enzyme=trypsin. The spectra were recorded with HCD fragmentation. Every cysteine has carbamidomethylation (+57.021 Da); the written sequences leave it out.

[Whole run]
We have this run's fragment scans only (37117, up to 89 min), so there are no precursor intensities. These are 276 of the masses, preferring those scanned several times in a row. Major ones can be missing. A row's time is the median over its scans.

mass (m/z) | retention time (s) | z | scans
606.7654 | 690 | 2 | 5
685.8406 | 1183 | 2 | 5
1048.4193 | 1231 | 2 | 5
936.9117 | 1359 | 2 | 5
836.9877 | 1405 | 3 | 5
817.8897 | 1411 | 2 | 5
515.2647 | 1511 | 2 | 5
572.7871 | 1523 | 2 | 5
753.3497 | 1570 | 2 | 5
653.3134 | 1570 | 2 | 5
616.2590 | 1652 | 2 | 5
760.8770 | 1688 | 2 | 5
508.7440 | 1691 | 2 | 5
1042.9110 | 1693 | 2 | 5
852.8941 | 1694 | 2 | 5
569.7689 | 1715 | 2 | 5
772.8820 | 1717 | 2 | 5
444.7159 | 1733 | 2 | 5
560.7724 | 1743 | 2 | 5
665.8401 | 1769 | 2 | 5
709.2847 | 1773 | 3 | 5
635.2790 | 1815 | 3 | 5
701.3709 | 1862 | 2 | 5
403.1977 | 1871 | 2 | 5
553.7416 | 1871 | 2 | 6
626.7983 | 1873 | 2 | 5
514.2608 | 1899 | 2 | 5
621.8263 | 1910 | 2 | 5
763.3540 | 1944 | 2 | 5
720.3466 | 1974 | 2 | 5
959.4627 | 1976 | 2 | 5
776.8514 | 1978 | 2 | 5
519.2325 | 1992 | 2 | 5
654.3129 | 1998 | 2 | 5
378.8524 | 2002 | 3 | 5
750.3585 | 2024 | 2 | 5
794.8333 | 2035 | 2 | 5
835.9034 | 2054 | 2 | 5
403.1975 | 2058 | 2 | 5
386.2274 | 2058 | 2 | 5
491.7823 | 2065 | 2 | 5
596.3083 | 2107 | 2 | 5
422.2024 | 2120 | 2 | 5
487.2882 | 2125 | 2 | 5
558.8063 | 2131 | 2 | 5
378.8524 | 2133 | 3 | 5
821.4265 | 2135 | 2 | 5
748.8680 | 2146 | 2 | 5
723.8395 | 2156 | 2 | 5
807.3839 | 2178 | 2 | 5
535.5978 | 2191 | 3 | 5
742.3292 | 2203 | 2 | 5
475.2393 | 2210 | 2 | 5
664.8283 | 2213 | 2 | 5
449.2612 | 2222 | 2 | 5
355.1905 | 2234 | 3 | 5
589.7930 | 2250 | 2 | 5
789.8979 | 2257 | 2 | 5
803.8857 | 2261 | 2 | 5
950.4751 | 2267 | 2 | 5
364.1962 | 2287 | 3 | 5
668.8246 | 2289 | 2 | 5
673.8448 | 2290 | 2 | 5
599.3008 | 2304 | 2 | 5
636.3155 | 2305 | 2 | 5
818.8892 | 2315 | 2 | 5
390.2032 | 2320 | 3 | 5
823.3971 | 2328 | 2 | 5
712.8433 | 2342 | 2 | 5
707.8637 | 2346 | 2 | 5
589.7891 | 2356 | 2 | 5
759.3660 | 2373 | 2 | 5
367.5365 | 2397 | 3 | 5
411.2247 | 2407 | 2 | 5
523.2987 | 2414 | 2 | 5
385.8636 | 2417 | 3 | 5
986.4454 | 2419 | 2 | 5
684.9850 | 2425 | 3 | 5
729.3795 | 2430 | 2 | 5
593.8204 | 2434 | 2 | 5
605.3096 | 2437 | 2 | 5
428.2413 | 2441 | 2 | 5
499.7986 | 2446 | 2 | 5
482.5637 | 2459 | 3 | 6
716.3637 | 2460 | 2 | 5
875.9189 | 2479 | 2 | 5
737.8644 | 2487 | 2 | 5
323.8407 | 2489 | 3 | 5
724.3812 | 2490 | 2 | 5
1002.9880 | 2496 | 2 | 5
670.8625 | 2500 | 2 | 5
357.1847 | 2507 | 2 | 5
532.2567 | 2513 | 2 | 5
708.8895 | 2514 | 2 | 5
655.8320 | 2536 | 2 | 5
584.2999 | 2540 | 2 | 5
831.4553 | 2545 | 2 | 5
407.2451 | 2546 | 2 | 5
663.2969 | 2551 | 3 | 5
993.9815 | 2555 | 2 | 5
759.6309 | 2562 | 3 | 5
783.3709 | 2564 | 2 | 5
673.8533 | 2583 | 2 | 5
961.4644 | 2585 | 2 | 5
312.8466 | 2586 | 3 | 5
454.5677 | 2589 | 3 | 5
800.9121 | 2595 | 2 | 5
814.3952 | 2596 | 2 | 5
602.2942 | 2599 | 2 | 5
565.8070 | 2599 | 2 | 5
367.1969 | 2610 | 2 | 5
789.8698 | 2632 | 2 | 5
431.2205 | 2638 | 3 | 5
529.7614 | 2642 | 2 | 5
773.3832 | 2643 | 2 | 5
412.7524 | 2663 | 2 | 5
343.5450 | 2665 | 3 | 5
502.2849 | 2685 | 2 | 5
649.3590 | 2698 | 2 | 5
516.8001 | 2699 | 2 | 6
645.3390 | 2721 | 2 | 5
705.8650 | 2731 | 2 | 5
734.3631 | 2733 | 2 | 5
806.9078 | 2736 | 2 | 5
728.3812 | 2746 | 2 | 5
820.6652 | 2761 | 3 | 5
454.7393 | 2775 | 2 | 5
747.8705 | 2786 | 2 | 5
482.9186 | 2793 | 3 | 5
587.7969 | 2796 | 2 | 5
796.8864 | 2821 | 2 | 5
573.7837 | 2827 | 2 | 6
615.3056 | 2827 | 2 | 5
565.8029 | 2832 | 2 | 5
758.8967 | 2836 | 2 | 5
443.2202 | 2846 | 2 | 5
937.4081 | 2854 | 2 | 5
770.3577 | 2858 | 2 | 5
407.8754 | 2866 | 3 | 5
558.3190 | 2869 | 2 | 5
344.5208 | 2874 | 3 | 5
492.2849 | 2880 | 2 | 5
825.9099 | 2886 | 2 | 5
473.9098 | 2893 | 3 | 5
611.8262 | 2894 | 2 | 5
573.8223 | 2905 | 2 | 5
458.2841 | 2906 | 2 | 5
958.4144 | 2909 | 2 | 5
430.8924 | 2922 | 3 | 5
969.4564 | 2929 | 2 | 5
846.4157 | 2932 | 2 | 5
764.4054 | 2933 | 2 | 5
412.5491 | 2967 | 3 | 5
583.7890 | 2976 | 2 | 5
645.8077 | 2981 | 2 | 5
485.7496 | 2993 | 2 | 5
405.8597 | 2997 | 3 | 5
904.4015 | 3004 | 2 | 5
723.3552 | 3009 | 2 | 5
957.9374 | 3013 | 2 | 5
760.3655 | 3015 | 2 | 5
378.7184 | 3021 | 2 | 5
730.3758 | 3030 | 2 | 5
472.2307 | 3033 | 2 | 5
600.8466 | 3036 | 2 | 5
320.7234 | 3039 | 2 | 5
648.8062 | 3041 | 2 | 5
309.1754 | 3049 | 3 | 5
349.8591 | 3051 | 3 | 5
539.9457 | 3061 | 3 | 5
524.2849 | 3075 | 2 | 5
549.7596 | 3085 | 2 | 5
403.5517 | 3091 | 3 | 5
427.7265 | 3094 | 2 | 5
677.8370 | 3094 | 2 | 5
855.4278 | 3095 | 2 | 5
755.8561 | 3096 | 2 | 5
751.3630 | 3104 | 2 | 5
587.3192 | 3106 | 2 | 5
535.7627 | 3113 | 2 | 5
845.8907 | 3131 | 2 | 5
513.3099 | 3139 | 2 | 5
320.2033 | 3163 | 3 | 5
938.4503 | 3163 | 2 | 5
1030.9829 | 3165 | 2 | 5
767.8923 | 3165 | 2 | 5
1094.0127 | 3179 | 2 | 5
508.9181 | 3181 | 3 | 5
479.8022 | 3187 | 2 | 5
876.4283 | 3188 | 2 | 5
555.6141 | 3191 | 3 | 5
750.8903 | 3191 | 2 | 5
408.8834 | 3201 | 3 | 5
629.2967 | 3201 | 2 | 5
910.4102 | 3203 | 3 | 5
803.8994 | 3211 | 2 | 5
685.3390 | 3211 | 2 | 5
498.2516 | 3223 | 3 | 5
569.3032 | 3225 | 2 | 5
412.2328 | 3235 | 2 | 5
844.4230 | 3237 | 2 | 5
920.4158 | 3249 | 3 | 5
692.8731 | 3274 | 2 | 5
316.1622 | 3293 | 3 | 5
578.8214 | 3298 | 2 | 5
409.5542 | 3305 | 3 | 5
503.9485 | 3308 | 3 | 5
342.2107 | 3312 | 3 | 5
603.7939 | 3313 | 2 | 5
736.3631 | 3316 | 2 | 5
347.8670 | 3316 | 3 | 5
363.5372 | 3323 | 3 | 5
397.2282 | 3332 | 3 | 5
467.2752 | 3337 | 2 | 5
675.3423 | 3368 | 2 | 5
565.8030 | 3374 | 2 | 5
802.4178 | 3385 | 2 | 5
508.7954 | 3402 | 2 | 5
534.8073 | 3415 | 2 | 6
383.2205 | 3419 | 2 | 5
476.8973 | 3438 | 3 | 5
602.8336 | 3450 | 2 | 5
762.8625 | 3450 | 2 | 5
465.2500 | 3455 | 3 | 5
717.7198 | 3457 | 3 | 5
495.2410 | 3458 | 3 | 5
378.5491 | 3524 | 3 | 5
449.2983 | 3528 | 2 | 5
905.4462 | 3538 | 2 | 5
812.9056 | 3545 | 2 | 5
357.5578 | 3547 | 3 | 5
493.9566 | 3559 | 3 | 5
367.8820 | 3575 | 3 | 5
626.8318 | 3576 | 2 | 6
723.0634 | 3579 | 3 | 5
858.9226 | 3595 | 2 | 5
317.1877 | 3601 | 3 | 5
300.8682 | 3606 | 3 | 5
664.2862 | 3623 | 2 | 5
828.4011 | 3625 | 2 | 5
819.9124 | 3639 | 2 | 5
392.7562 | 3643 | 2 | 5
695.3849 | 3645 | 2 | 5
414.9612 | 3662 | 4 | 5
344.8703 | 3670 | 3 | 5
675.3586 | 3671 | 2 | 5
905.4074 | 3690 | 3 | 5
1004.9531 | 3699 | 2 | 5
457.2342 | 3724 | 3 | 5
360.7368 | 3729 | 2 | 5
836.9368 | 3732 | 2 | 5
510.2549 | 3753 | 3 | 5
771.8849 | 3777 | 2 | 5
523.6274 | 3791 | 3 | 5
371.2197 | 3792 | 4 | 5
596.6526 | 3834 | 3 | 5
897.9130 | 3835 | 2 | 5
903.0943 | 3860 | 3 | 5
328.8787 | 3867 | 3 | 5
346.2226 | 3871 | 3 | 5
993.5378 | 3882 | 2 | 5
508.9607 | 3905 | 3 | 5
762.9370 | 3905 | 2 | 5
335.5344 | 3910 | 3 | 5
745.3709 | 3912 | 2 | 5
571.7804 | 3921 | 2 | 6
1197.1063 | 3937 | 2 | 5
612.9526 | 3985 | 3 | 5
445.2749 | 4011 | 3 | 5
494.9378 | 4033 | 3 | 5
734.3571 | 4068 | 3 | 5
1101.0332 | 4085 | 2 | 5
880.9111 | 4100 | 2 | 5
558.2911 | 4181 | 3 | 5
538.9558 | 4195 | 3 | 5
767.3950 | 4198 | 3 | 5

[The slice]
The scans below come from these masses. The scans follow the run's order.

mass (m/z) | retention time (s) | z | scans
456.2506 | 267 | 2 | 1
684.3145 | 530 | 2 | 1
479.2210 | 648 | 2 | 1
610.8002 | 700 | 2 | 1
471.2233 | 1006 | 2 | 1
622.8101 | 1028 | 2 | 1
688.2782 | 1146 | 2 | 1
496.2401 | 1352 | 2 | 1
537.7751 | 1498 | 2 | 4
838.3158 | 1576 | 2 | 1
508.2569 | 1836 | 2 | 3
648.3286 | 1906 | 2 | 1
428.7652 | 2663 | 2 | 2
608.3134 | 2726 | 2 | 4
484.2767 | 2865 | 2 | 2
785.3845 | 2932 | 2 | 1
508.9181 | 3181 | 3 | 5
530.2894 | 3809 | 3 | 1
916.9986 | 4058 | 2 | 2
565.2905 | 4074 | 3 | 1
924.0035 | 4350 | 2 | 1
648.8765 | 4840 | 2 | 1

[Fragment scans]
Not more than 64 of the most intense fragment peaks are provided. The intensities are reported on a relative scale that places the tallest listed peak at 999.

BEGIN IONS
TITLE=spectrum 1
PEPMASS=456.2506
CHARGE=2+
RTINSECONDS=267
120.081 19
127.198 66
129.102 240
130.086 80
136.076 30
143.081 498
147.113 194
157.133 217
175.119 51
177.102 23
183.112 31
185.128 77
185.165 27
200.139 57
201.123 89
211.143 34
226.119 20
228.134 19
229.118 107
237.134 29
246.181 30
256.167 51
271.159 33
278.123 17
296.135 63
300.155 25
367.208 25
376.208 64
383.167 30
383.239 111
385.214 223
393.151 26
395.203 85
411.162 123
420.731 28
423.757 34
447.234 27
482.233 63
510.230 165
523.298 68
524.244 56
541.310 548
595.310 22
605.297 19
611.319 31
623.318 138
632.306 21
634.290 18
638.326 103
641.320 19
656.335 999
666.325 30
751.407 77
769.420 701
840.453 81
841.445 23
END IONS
Peak annotations: 656.335 = y6, 769.420 = y7, 541.310 = y5, 143.081 = b2, 129.102 = y1-H2O, 385.214 = y7++, 157.133 = int AL-CO, 147.113 = y1, 411.162 = int DGTH, 383.239 = y3, 229.118 = int LD, 638.326 = y6-H2O, 201.123 = int LD-CO, 395.203 = int GTHV, 840.453 = y8, 130.086 = y1-NH3, 751.407 = y7-H2O, 185.128 = int AL, 523.298 = y5-H2O, 376.208 = y7-H2O++, 296.135 = int GTH, 256.167 = b3, 271.159 = y5++, 666.325 = b7, 246.181 = y2, 237.134 = int HV, 420.731 = y8++, 300.155 = int ALD, 278.123 = int GTH-H2O
Peptide call: AALDGTHVK
Match confidence: confident, 99%

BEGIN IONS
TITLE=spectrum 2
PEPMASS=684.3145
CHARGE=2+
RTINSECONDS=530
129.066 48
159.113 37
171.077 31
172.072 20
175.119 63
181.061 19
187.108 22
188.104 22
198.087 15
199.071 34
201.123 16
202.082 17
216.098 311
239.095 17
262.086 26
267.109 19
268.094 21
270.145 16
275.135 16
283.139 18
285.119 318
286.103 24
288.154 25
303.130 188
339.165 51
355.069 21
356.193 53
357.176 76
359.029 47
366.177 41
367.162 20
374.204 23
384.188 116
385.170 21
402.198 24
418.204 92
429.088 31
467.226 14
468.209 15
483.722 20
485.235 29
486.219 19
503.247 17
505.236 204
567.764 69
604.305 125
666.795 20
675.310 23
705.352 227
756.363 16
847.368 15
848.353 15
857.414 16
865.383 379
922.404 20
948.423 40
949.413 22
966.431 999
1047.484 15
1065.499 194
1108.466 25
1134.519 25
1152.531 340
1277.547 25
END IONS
Peak annotations: 966.431 = y9, 865.383 = y8, 1152.531 = y11, 285.119 = b3-H2O, 216.098 = b2, 705.352 = y7, 505.236 = y5, 1065.499 = y10, 303.130 = b3, 604.305 = y6, 384.188 = b4-H2O, 418.204 = y4, 567.764 = y11-H2O++, 175.119 = y1, 948.423 = y9-H2O, 159.113 = int SV-CO, 199.071 = b2-NH3, 485.235 = b5-H2O, 262.086 = int TC, 288.154 = int SVT, 1134.519 = y11-H2O, 286.103 = b3-NH3, 402.198 = b4, 374.204 = a4, 675.310 = precursor-H2O++, 187.108 = int SV, 188.104 = a2, 385.170 = b4-NH3, 483.722 = y9++, 486.219 = b5-NH3, 202.082 = int NS, 503.247 = b5, 201.123 = int VT, 270.145 = int SVT-H2O, 275.135 = a3, 848.353 = y8-NH3, 198.087 = b2-H2O, 847.368 = y8-H2O, 1047.484 = y10-H2O
Peptide call: TNSVTCTVSGGER
Match confidence: confident, 99%

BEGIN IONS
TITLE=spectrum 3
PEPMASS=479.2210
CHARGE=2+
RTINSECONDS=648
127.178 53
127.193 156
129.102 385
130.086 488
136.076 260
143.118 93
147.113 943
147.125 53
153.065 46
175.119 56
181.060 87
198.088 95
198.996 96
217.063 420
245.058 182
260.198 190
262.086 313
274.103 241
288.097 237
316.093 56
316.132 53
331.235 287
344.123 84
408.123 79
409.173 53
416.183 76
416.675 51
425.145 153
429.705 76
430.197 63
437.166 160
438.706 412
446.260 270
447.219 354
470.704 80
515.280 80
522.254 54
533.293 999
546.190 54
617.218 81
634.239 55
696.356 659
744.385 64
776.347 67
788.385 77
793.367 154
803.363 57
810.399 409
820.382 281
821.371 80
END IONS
Peak annotations: 533.293 = y5, 147.113 = y1, 696.356 = y6, 130.086 = y1-NH3, 810.399 = y7, 129.102 = y1-H2O, 447.219 = precursor-CH4SO++, 262.086 = b2, 331.235 = y3, 446.260 = y4, 136.076 = immonium Y, 274.103 = int SDA, 260.198 = y2, 245.058 = b2-NH3, 437.166 = int YSDA, 793.367 = y7-NH3, 425.145 = b3, 198.088 = b2-CH4SO, 515.280 = y5-H2O, 470.704 = precursor-NH3++, 408.123 = b3-NH3
Peptide call: M(+15.99)NYSDAIK
Match confidence: confident, 99%

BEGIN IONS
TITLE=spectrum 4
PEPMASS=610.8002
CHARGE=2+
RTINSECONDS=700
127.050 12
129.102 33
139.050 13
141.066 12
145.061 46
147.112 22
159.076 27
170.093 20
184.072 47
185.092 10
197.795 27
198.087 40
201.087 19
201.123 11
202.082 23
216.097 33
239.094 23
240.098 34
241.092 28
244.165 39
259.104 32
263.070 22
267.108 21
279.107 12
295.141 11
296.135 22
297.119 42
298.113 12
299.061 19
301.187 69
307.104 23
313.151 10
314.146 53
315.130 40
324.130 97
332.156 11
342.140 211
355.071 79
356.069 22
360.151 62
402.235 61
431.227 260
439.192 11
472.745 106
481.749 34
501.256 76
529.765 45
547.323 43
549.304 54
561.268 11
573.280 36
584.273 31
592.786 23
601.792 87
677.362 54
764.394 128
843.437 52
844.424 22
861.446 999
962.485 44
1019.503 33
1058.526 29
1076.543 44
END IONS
Peak annotations: 861.446 = y8, 431.227 = y8++, 342.140 = b5-H2O, 764.394 = y7, 472.745 = y9-H2O++, 601.792 = precursor-H2O++, 501.256 = y10-H2O++, 301.187 = y3, 360.151 = b5, 402.235 = y4, 677.362 = y6, 549.304 = y5, 843.437 = y8-H2O, 184.072 = b3-H2O, 145.061 = b2, 529.765 = y11-H2O++, 962.485 = y9, 1076.543 = y11, 198.087 = int SQ-H2O, 244.165 = y2, 573.280 = y12-H2O++, 481.749 = y9++, 129.102 = y1-H2O, 216.097 = int SQ, 259.104 = b4, 1058.526 = y11-H2O, 241.092 = b4-H2O, 159.076 = int GT, 202.082 = b3, 844.424 = y8-NH3, 147.112 = y1, 141.066 = int GT-H2O, 127.050 = b2-H2O, 439.192 = b6-H2O, 295.141 = int PSQ-H2O, 561.268 = int PSQFT, 332.156 = a5, 185.092 = int PS, 313.151 = int PSQ
Peptide call: GSGGTPSQFTGPK
Match confidence: confident, 99%

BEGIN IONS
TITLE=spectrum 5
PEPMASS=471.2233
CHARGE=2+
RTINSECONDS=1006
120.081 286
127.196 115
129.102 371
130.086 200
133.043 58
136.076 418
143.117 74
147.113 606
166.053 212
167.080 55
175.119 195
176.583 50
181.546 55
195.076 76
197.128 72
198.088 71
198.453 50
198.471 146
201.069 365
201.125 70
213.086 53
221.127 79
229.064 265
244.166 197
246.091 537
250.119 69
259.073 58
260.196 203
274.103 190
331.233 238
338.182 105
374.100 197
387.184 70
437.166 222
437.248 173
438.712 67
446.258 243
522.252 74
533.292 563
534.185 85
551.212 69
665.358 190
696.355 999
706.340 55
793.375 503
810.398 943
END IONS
Against scan 3, the neutral mass is about 16.00 Da lighter. Shared peaks include scan 3's y1, y2, y3, y4, y5, y6 and y7. Moved by the same mass: scan 3's b2 to 246.091.
Peak annotations: 696.355 = y6, 810.398 = y7, 147.113 = y1, 533.292 = y5, 246.091 = b2, 793.375 = y7-NH3, 136.076 = immonium Y, 129.102 = y1-H2O, 229.064 = b2-NH3, 446.258 = y4, 331.233 = y3, 437.166 = int YSDA, 260.196 = y2, 130.086 = y1-NH3, 274.103 = int SDA, 387.184 = int SDAI
Peptide call: MNYSDAIK
Match confidence: confident, 99%

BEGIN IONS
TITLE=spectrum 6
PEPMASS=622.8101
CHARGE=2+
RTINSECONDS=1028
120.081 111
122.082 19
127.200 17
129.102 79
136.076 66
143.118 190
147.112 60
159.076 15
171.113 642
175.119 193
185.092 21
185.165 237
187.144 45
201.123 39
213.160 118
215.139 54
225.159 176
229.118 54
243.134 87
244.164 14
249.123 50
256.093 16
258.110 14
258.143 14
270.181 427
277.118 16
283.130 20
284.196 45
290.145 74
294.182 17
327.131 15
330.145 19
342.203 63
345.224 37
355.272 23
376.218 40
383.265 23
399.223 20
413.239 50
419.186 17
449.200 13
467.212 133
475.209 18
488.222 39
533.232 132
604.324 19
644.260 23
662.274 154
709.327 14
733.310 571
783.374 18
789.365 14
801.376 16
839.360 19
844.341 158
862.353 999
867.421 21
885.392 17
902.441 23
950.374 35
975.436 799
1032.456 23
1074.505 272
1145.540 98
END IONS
Peak annotations: 862.353 = y7, 975.436 = y8, 171.113 = b2, 733.310 = y6, 270.181 = b3, 1074.505 = y9, 185.165 = int VI-CO, 175.119 = y1, 143.118 = a2, 844.341 = y7-H2O, 662.274 = y5, 533.232 = y4, 213.160 = int VI, 1145.540 = y10, 243.134 = int IE, 290.145 = y2, 342.203 = int VIE, 215.139 = int IE-CO, 413.239 = int AVIE, 284.196 = int AVI, 488.222 = y8++, 355.272 = a4, 383.265 = b4, 644.260 = y5-H2O, 419.186 = y3
Peptide call: VAVIEAENEDR
Match confidence: confident, 99%

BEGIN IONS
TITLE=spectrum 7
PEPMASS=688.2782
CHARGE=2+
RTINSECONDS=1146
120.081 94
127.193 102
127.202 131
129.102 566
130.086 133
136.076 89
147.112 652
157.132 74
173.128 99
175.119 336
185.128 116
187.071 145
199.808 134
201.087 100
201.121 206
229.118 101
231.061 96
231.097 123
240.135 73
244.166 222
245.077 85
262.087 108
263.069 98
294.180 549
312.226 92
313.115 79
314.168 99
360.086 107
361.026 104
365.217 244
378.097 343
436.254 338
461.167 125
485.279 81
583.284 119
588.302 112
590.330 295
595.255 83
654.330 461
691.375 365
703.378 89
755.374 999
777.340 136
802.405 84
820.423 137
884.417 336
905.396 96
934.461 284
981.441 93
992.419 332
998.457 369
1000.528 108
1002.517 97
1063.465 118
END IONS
Peak annotations: 755.374 = y7, 147.112 = y1, 129.102 = y1-H2O, 294.180 = y2, 654.330 = y6, 998.457 = y9, 691.375 = y7-CH4SO, 378.097 = b3, 436.254 = y4, 884.417 = y8, 590.330 = y6-CH4SO, 934.461 = y9-CH4SO, 365.217 = y3, 820.423 = y8-CH4SO, 130.086 = y1-NH3, 231.097 = int ET, 583.284 = y5, 262.087 = int M(+15.99)N, 360.086 = b3-H2O, 263.069 = int DM(+15.99), 231.061 = b2, 120.081 = immonium F, 981.441 = y9-NH3
Peptide call: DDM(+15.99)NETAM(+15.99)AAFK
Match confidence: confident, 99%

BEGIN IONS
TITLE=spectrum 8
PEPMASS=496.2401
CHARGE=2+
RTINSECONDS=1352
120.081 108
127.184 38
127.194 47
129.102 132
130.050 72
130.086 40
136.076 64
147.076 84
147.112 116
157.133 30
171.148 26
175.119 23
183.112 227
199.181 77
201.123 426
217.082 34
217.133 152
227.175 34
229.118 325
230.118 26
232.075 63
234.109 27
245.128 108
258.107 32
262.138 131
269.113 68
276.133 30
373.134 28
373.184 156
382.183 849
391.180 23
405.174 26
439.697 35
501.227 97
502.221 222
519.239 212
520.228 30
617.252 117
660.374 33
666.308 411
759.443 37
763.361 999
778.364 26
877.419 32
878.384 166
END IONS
Peak annotations: 763.361 = y6, 382.183 = y6++, 201.123 = a2, 666.308 = y5, 229.118 = b2, 519.239 = y4, 878.384 = y7, 373.184 = int PFQ, 217.133 = int PF-CO, 129.102 = y1-H2O, 262.138 = y2, 617.252 = int PFQED, 147.112 = y1, 120.081 = immonium F, 245.128 = int PF, 501.227 = y4-H2O, 130.086 = y1-NH3, 439.697 = y7++, 258.107 = int QE, 276.133 = int FQ, 373.134 = int QED, 405.174 = int FQE, 391.180 = y3
Peptide call: IDPFQEDK
Match confidence: confident, 99%

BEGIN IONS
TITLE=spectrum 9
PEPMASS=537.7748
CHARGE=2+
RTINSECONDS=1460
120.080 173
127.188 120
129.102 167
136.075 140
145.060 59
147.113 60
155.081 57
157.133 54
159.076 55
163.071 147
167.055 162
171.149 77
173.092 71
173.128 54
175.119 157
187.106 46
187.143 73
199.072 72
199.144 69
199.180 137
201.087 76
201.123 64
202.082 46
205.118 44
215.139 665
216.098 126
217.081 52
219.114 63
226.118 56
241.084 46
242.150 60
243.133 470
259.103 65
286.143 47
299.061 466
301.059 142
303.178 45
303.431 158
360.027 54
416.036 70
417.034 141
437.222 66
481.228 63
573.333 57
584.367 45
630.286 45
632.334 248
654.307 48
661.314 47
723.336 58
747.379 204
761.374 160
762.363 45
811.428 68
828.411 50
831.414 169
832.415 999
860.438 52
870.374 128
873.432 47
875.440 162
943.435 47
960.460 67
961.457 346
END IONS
Peak annotations: 832.415 = y7, 215.139 = a2, 243.133 = b2, 961.457 = y8, 632.334 = y5, 761.374 = y6, 175.119 = y1, 481.228 = y8++, 303.178 = y2
Peptide call: IEAESELQR
Match confidence: fairly confident, 90%

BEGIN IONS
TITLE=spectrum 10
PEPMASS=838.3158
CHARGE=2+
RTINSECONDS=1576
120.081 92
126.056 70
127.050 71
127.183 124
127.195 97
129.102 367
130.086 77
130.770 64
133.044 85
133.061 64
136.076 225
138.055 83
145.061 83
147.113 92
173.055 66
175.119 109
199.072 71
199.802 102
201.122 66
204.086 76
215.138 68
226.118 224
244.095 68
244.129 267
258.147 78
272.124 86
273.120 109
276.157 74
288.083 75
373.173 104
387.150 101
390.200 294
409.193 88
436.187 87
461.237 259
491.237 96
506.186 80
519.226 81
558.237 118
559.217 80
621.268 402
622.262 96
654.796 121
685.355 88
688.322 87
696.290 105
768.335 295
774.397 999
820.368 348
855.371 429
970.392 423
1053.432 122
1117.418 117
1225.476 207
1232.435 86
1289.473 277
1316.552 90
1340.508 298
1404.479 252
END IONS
Peak annotations: 855.371 = y7, 970.392 = y8, 621.268 = y5, 129.102 = y1-H2O, 1340.508 = y12-CH4SO, 768.335 = y6, 390.200 = y3, 1289.473 = y11, 244.129 = a3, 461.237 = y4, 1404.479 = y12, 1225.476 = y11-CH4SO, 1053.432 = y9-CH4SO, 1117.418 = y9, 373.173 = y3-NH3, 387.150 = b4, 120.081 = immonium F, 147.113 = y1, 272.124 = b3, 1232.435 = y10, 133.044 = immonium C(cam), 145.061 = a2, 559.217 = y9++, 258.147 = y2-H2O, 130.086 = y1-NH3, 288.083 = int DGD, 276.157 = y2, 244.095 = int NE, 173.055 = b2
Peptide call: N(+0.98)GVDGDM(+15.99)DSFCANEK
Match confidence: confident, 98%

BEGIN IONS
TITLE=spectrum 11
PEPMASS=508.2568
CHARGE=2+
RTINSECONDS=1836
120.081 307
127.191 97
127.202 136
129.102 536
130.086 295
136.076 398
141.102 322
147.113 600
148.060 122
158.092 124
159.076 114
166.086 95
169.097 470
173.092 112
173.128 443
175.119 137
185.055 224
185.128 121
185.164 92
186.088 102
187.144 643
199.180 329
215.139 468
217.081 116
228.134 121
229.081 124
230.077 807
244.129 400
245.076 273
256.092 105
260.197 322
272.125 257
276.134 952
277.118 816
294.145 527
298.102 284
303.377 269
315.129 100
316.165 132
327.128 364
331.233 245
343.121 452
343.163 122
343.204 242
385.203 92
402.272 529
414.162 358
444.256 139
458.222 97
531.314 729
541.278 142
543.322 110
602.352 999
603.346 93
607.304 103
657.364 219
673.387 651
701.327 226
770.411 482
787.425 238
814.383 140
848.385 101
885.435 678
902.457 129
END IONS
Peak annotations: 602.352 = y6, 531.314 = y5, 885.435 = y9-NH3, 673.387 = y7, 147.113 = y1, 129.102 = y1-H2O, 402.272 = y4, 770.411 = y8-NH3, 343.121 = b3, 414.162 = b4, 260.197 = y2, 130.086 = y1-NH3, 272.125 = int AAE, 331.233 = y3, 787.425 = y8, 902.457 = y9, 229.081 = b2, 343.163 = int AAEA, 315.129 = a3
Peptide call: (+42.01)-ADNAAEAALK
Match confidence: confident, 99%

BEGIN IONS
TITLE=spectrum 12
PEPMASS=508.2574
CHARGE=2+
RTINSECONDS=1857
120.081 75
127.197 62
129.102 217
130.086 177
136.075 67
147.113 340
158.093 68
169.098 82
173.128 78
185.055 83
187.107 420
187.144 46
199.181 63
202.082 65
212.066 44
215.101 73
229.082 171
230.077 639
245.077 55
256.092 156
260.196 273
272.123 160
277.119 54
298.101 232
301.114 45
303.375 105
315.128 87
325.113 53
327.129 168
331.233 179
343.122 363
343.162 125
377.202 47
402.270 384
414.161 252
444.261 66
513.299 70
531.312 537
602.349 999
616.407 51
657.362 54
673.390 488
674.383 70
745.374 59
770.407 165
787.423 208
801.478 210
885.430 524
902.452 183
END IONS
The same precursor as scan 11 and at about the same time. Shared peaks include scan 11's y2, y3, y4, y5, y6, y7, y8 and y9.
Peak annotations: 602.349 = y6, 230.077 = int DN, 531.312 = y5, 885.430 = y9-NH3, 673.390 = y7, 402.270 = y4, 343.122 = b3, 147.113 = y1, 260.196 = y2, 414.161 = b4, 129.102 = y1-H2O, 787.423 = y8, 902.452 = y9, 331.233 = y3, 130.086 = y1-NH3, 229.082 = b2, 770.407 = y8-NH3, 272.123 = int AAE, 343.162 = int AAEA, 315.128 = a3, 513.299 = y5-H2O, 202.082 = int DN-CO, 325.113 = b3-H2O, 301.114 = int DNA
Peptide call: (+42.01)-ADNAAEAALK
Match confidence: confident, 99%

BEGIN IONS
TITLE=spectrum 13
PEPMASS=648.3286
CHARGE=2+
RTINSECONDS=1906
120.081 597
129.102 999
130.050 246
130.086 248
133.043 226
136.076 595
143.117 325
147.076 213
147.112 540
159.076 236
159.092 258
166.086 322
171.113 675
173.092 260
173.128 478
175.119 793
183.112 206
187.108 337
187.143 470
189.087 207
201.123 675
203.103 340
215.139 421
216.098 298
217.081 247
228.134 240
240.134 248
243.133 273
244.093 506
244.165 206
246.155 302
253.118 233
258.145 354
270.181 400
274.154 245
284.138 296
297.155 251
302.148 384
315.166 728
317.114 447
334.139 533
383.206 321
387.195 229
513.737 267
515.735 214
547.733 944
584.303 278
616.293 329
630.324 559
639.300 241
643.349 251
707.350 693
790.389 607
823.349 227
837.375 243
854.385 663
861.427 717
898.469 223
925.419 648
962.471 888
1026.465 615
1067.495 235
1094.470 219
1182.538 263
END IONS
Peak annotations: 962.471 = y9-CH4SO, 175.119 = y1, 861.427 = y8-CH4SO, 707.350 = y6, 171.113 = b2, 854.385 = y7, 925.419 = y8, 1026.465 = y9, 790.389 = y7-CH4SO, 270.181 = b3, 258.145 = int GVT, 143.117 = a2, 246.155 = y2, 513.737 = y9++, 643.349 = y6-CH4SO, 240.134 = int GVT-H2O
Peptide call: IGVTAM(+15.99)SM(+15.99)VQAR
Match confidence: confident, 99%

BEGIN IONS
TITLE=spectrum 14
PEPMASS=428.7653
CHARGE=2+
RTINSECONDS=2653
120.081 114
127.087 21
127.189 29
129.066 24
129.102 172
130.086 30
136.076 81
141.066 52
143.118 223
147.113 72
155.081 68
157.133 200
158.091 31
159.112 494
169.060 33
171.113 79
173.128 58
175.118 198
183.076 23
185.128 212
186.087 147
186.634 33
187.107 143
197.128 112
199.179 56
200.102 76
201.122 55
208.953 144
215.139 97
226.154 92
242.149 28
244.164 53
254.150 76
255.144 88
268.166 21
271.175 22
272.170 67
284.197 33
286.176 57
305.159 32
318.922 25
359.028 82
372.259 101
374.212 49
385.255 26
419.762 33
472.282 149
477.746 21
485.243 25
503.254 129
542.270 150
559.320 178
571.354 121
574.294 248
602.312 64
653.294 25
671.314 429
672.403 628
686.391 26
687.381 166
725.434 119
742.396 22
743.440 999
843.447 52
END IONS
Peak annotations: none
Peptide call: none found

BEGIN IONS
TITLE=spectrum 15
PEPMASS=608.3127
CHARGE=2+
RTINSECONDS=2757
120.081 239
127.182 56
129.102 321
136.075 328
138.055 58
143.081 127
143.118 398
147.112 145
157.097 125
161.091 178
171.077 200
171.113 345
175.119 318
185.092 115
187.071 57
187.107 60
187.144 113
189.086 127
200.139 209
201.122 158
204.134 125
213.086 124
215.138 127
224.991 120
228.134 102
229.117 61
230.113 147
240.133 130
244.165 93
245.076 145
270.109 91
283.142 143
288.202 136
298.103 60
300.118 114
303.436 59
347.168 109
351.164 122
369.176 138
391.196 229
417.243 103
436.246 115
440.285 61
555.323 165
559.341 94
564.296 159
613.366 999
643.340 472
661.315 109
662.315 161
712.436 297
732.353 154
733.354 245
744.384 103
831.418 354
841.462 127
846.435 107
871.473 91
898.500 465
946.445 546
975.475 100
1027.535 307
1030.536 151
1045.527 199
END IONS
Peak annotations: 613.366 = y5, 898.500 = y8, 175.119 = y1, 1027.535 = y9, 712.436 = y6, 171.077 = b2-H2O, 161.091 = a2, 288.202 = y2, 841.462 = y7, 189.086 = b2, 300.118 = b3-H2O, 417.243 = y3
Peptide call: STEGEVPVELR
Match confidence: confident, 99%

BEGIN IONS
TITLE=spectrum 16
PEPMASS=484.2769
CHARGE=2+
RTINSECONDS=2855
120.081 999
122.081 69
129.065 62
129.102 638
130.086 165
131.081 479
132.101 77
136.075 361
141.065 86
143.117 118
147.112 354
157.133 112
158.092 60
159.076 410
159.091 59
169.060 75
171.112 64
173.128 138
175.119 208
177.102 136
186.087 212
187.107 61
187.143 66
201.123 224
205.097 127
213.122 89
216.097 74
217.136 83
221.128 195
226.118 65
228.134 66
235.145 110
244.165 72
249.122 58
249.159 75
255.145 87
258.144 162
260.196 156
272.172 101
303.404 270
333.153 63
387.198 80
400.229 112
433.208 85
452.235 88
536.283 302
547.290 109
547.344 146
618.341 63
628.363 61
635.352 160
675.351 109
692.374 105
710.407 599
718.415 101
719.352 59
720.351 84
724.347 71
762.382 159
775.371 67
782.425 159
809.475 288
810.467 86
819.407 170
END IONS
Peak annotations: 129.102 = y1-H2O, 710.407 = y6, 131.081 = a2, 159.076 = b2, 136.075 = immonium Y, 147.112 = y1, 809.475 = y7, 130.086 = y1-NH3, 258.144 = b3, 260.196 = y2, 547.344 = y5, 141.065 = b2-H2O
Peptide call: SAVYSTVLK
Match confidence: confident, 99%

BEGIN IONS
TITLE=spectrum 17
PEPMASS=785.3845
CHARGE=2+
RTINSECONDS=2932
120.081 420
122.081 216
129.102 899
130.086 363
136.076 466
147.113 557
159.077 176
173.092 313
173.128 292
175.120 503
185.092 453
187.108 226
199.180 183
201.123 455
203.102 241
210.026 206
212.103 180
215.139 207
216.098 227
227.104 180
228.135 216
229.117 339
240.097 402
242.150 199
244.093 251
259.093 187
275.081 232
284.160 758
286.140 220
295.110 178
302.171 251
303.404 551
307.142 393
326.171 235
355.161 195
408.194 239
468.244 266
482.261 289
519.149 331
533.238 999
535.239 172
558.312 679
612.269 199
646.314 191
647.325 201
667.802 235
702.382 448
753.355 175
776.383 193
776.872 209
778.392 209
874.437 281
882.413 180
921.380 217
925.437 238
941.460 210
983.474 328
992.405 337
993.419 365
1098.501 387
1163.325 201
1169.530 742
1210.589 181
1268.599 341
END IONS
Peak annotations: 129.102 = y1-H2O, 284.160 = b3-H2O, 1169.530 = y11, 147.113 = y1, 185.092 = b2-H2O, 120.081 = immonium F, 1098.501 = y10, 130.086 = y1-NH3, 1268.599 = y12, 983.474 = y9, 302.171 = b3, 203.102 = b2, 286.140 = int VAD, 776.872 = precursor-NH3++, 776.383 = precursor-H2O++, 882.413 = y8
Peptide call: TTVVADTGDFESISK
Match confidence: confident, 99%

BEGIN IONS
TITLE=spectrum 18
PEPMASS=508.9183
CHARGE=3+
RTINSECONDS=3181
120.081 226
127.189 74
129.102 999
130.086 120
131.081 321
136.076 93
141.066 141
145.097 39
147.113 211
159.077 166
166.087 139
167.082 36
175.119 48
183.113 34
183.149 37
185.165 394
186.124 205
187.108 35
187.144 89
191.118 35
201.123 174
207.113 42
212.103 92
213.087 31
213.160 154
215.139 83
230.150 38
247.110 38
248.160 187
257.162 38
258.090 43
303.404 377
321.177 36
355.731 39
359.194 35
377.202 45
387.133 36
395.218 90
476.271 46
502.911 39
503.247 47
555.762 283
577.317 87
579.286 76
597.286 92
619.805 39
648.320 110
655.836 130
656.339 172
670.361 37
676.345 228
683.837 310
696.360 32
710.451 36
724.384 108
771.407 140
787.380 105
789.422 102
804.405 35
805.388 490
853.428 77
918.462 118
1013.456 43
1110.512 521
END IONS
Peak annotations: 129.102 = y1-H2O, 1110.512 = y9, 131.081 = a2, 683.837 = y12++, 555.762 = y9++, 120.081 = immonium F, 147.113 = y1, 248.160 = y2, 159.077 = b2, 141.066 = b2-H2O, 130.086 = y1-NH3, 648.320 = y11++, 724.384 = y6, 212.103 = b3-H2O, 577.317 = y5, 853.428 = y7, 503.247 = precursor-H2O+++ M+1, 476.271 = y4, 377.202 = y3, 1013.456 = y8, 502.911 = precursor-H2O+++, 619.805 = y10++, 257.162 = int AGK, 230.150 = y2-H2O, 387.133 = int PCE, 359.194 = y3-H2O
Peptide call: GTAGKPCEFTVETK
Match confidence: confident, 99%

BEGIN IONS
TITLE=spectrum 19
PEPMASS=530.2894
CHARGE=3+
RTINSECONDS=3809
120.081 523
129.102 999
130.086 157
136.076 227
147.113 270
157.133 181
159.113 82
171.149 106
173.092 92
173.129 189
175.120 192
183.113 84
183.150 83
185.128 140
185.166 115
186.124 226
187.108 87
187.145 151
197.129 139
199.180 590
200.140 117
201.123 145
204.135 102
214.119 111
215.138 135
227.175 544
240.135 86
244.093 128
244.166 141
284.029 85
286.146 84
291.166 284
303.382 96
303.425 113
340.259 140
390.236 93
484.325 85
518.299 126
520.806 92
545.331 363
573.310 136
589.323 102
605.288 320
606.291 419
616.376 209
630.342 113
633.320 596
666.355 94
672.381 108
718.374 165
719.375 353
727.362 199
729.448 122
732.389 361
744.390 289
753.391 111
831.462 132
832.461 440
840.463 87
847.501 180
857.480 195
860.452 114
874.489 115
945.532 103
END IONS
Peak annotations: 129.102 = y1-H2O, 633.320 = y6, 732.389 = y7, 744.390 = b7, 291.166 = y3, 147.113 = y1, 186.124 = y2-H2O, 727.362 = b7-NH3, 857.480 = b8, 130.086 = y1-NH3, 518.299 = y5, 630.342 = b6, 204.135 = y2, 390.236 = y4, 173.092 = b3++, 187.108 = y2-NH3
Peptide call: KTDITANLVDQVSGK
Match confidence: confident, 99%

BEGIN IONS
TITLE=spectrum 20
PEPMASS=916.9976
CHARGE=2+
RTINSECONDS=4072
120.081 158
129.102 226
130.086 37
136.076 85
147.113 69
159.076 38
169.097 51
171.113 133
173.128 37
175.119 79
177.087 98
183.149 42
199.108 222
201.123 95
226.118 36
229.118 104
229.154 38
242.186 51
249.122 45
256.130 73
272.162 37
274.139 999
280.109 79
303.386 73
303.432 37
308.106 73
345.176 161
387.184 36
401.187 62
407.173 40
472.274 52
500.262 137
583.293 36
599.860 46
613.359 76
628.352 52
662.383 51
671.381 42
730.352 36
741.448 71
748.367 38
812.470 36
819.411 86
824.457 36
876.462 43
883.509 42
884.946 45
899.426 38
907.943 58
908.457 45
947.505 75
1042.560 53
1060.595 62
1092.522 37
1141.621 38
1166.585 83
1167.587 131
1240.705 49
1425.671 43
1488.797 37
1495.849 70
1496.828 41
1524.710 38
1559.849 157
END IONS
Peak annotations: 274.139 = y3, 199.108 = int PT, 345.176 = y4, 120.081 = immonium F, 1559.849 = b15, 500.262 = b5, 171.113 = int GI, 229.118 = b2, 177.087 = y2, 201.123 = a2, 613.359 = b6, 256.130 = y3-H2O, 741.448 = b7, 1495.849 = b15-CH4SO, 401.187 = int PGM(+15.99)V, 1042.560 = b10, 472.274 = a5, 169.097 = int AP, 242.186 = int LK, 662.383 = b13-H2O++, 1240.705 = b12, 249.122 = int TF, 671.381 = b13++, 159.076 = y2-H2O, 1141.621 = b11, 272.162 = int TGI, 1488.797 = b14, 1092.522 = y11, 387.184 = b4
Peptide call: VETGILKPGM(+15.99)VVTFAPTG
Match confidence: leaning, 70%
Close rivals: VETGILKP(+15.99)GMVVTFAPTG [doubtful, 30%]
The site of the modification is ambiguous.

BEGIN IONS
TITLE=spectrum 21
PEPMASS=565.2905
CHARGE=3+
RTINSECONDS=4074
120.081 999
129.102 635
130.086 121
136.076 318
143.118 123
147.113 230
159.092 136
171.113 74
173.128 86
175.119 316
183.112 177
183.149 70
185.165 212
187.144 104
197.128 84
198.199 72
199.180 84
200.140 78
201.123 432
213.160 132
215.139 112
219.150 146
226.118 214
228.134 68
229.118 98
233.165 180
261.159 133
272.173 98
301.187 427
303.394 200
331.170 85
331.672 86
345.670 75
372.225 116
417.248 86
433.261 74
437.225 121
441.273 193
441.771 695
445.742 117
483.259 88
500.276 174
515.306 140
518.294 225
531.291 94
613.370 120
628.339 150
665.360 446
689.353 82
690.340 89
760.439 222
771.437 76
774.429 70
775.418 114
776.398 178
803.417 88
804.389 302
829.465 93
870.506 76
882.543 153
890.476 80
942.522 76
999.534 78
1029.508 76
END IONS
Peak annotations: 120.081 = immonium F, 665.360 = y5, 175.119 = y1, 804.389 = b7, 518.294 = y4, 226.118 = b2-NH3, 776.398 = y6-NH3, 437.225 = y7-NH3++, 445.742 = y7++, 775.418 = y6-H2O, 417.248 = y3, 890.476 = y7, 1029.508 = b9
Peptide call: KNIFGEDPQFTIER
Match confidence: tentative, 45%
Close rivals: KNLFGEDPQFTIER [tentative, 45%]
The I/L forms fit the peaks equally well.

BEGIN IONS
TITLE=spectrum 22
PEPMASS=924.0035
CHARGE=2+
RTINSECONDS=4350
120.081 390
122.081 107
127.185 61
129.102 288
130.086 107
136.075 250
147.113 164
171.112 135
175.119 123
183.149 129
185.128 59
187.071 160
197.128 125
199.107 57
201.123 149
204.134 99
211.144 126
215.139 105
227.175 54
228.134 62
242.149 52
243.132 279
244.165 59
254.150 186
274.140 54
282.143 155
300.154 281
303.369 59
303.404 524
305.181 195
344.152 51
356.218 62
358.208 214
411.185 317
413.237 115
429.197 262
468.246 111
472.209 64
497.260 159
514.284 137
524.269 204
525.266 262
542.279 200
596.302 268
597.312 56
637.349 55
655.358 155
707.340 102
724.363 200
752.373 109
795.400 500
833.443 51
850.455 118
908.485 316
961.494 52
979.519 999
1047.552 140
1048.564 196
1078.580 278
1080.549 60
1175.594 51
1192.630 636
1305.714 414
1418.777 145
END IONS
Peak annotations: 979.519 = y10, 1192.630 = y12, 795.400 = y8, 1305.714 = y13, 411.185 = b4-H2O, 908.485 = y9, 129.102 = y1-H2O, 300.154 = b3, 243.132 = int LE, 1078.580 = y11, 596.302 = y6, 429.197 = b4, 525.266 = y5, 136.075 = immonium Y, 524.269 = b5-H2O, 724.363 = y7, 542.279 = b5, 305.181 = y3, 147.113 = y1, 187.071 = b2, 282.143 = b3-H2O, 655.358 = b6, 514.284 = a5, 171.112 = int GL, 413.237 = int GLEL, 468.246 = y4, 752.373 = b7-NH3, 130.086 = y1-NH3, 215.139 = int LE-CO, 707.340 = y7-NH3, 204.134 = y2, 228.134 = int LN, 356.218 = int LEL, 185.128 = int AI, 637.349 = b6-H2O, 227.175 = int LL, 1175.594 = y12-NH3
Peptide call: EGLELLNVAIAQAGYTGK
Match confidence: confident, 99%

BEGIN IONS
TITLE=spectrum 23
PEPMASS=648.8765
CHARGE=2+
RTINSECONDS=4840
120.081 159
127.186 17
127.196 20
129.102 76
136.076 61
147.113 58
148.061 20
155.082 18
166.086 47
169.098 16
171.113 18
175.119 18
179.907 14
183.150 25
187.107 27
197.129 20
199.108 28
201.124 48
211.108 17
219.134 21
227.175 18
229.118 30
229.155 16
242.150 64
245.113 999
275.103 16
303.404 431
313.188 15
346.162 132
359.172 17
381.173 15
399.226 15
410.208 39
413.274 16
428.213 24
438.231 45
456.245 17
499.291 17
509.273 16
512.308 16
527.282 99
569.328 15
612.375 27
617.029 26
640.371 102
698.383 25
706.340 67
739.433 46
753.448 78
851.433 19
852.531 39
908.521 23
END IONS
Peak annotations: none
Peptide call: unknown

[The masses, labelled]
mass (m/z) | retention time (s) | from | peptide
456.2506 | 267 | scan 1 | AALDGTHVK
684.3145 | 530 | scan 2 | TNSVTCTVSGGER
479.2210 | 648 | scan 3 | M(+15.99)NYSDAIK
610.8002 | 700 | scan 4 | GSGGTPSQFTGPK
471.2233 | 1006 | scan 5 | MNYSDAIK
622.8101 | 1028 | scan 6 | VAVIEAENEDR
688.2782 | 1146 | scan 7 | DDM(+15.99)NETAM(+15.99)AAFK
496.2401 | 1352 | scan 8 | IDPFQEDK
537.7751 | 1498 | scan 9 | IEAESELQR
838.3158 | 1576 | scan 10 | N(+0.98)GVDGDM(+15.99)DSFCANEK
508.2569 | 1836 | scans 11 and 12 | (+42.01)-ADNAAEAALK
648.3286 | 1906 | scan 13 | IGVTAM(+15.99)SM(+15.99)VQAR
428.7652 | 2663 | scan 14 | unknown
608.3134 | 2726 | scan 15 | STEGEVPVELR
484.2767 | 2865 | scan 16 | SAVYSTVLK
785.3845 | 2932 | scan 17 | TTVVADTGDFESISK
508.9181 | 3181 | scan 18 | GTAGKPCEFTVETK
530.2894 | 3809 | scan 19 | KTDITANLVDQVSGK
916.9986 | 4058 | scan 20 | VETGILKPGM(+15.99)VVTFAPTG (site uncertain)
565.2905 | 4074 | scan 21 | KNIFGEDPQFTIER (I or L uncertain)
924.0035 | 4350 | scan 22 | EGLELLNVAIAQAGYTGK
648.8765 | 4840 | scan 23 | unknown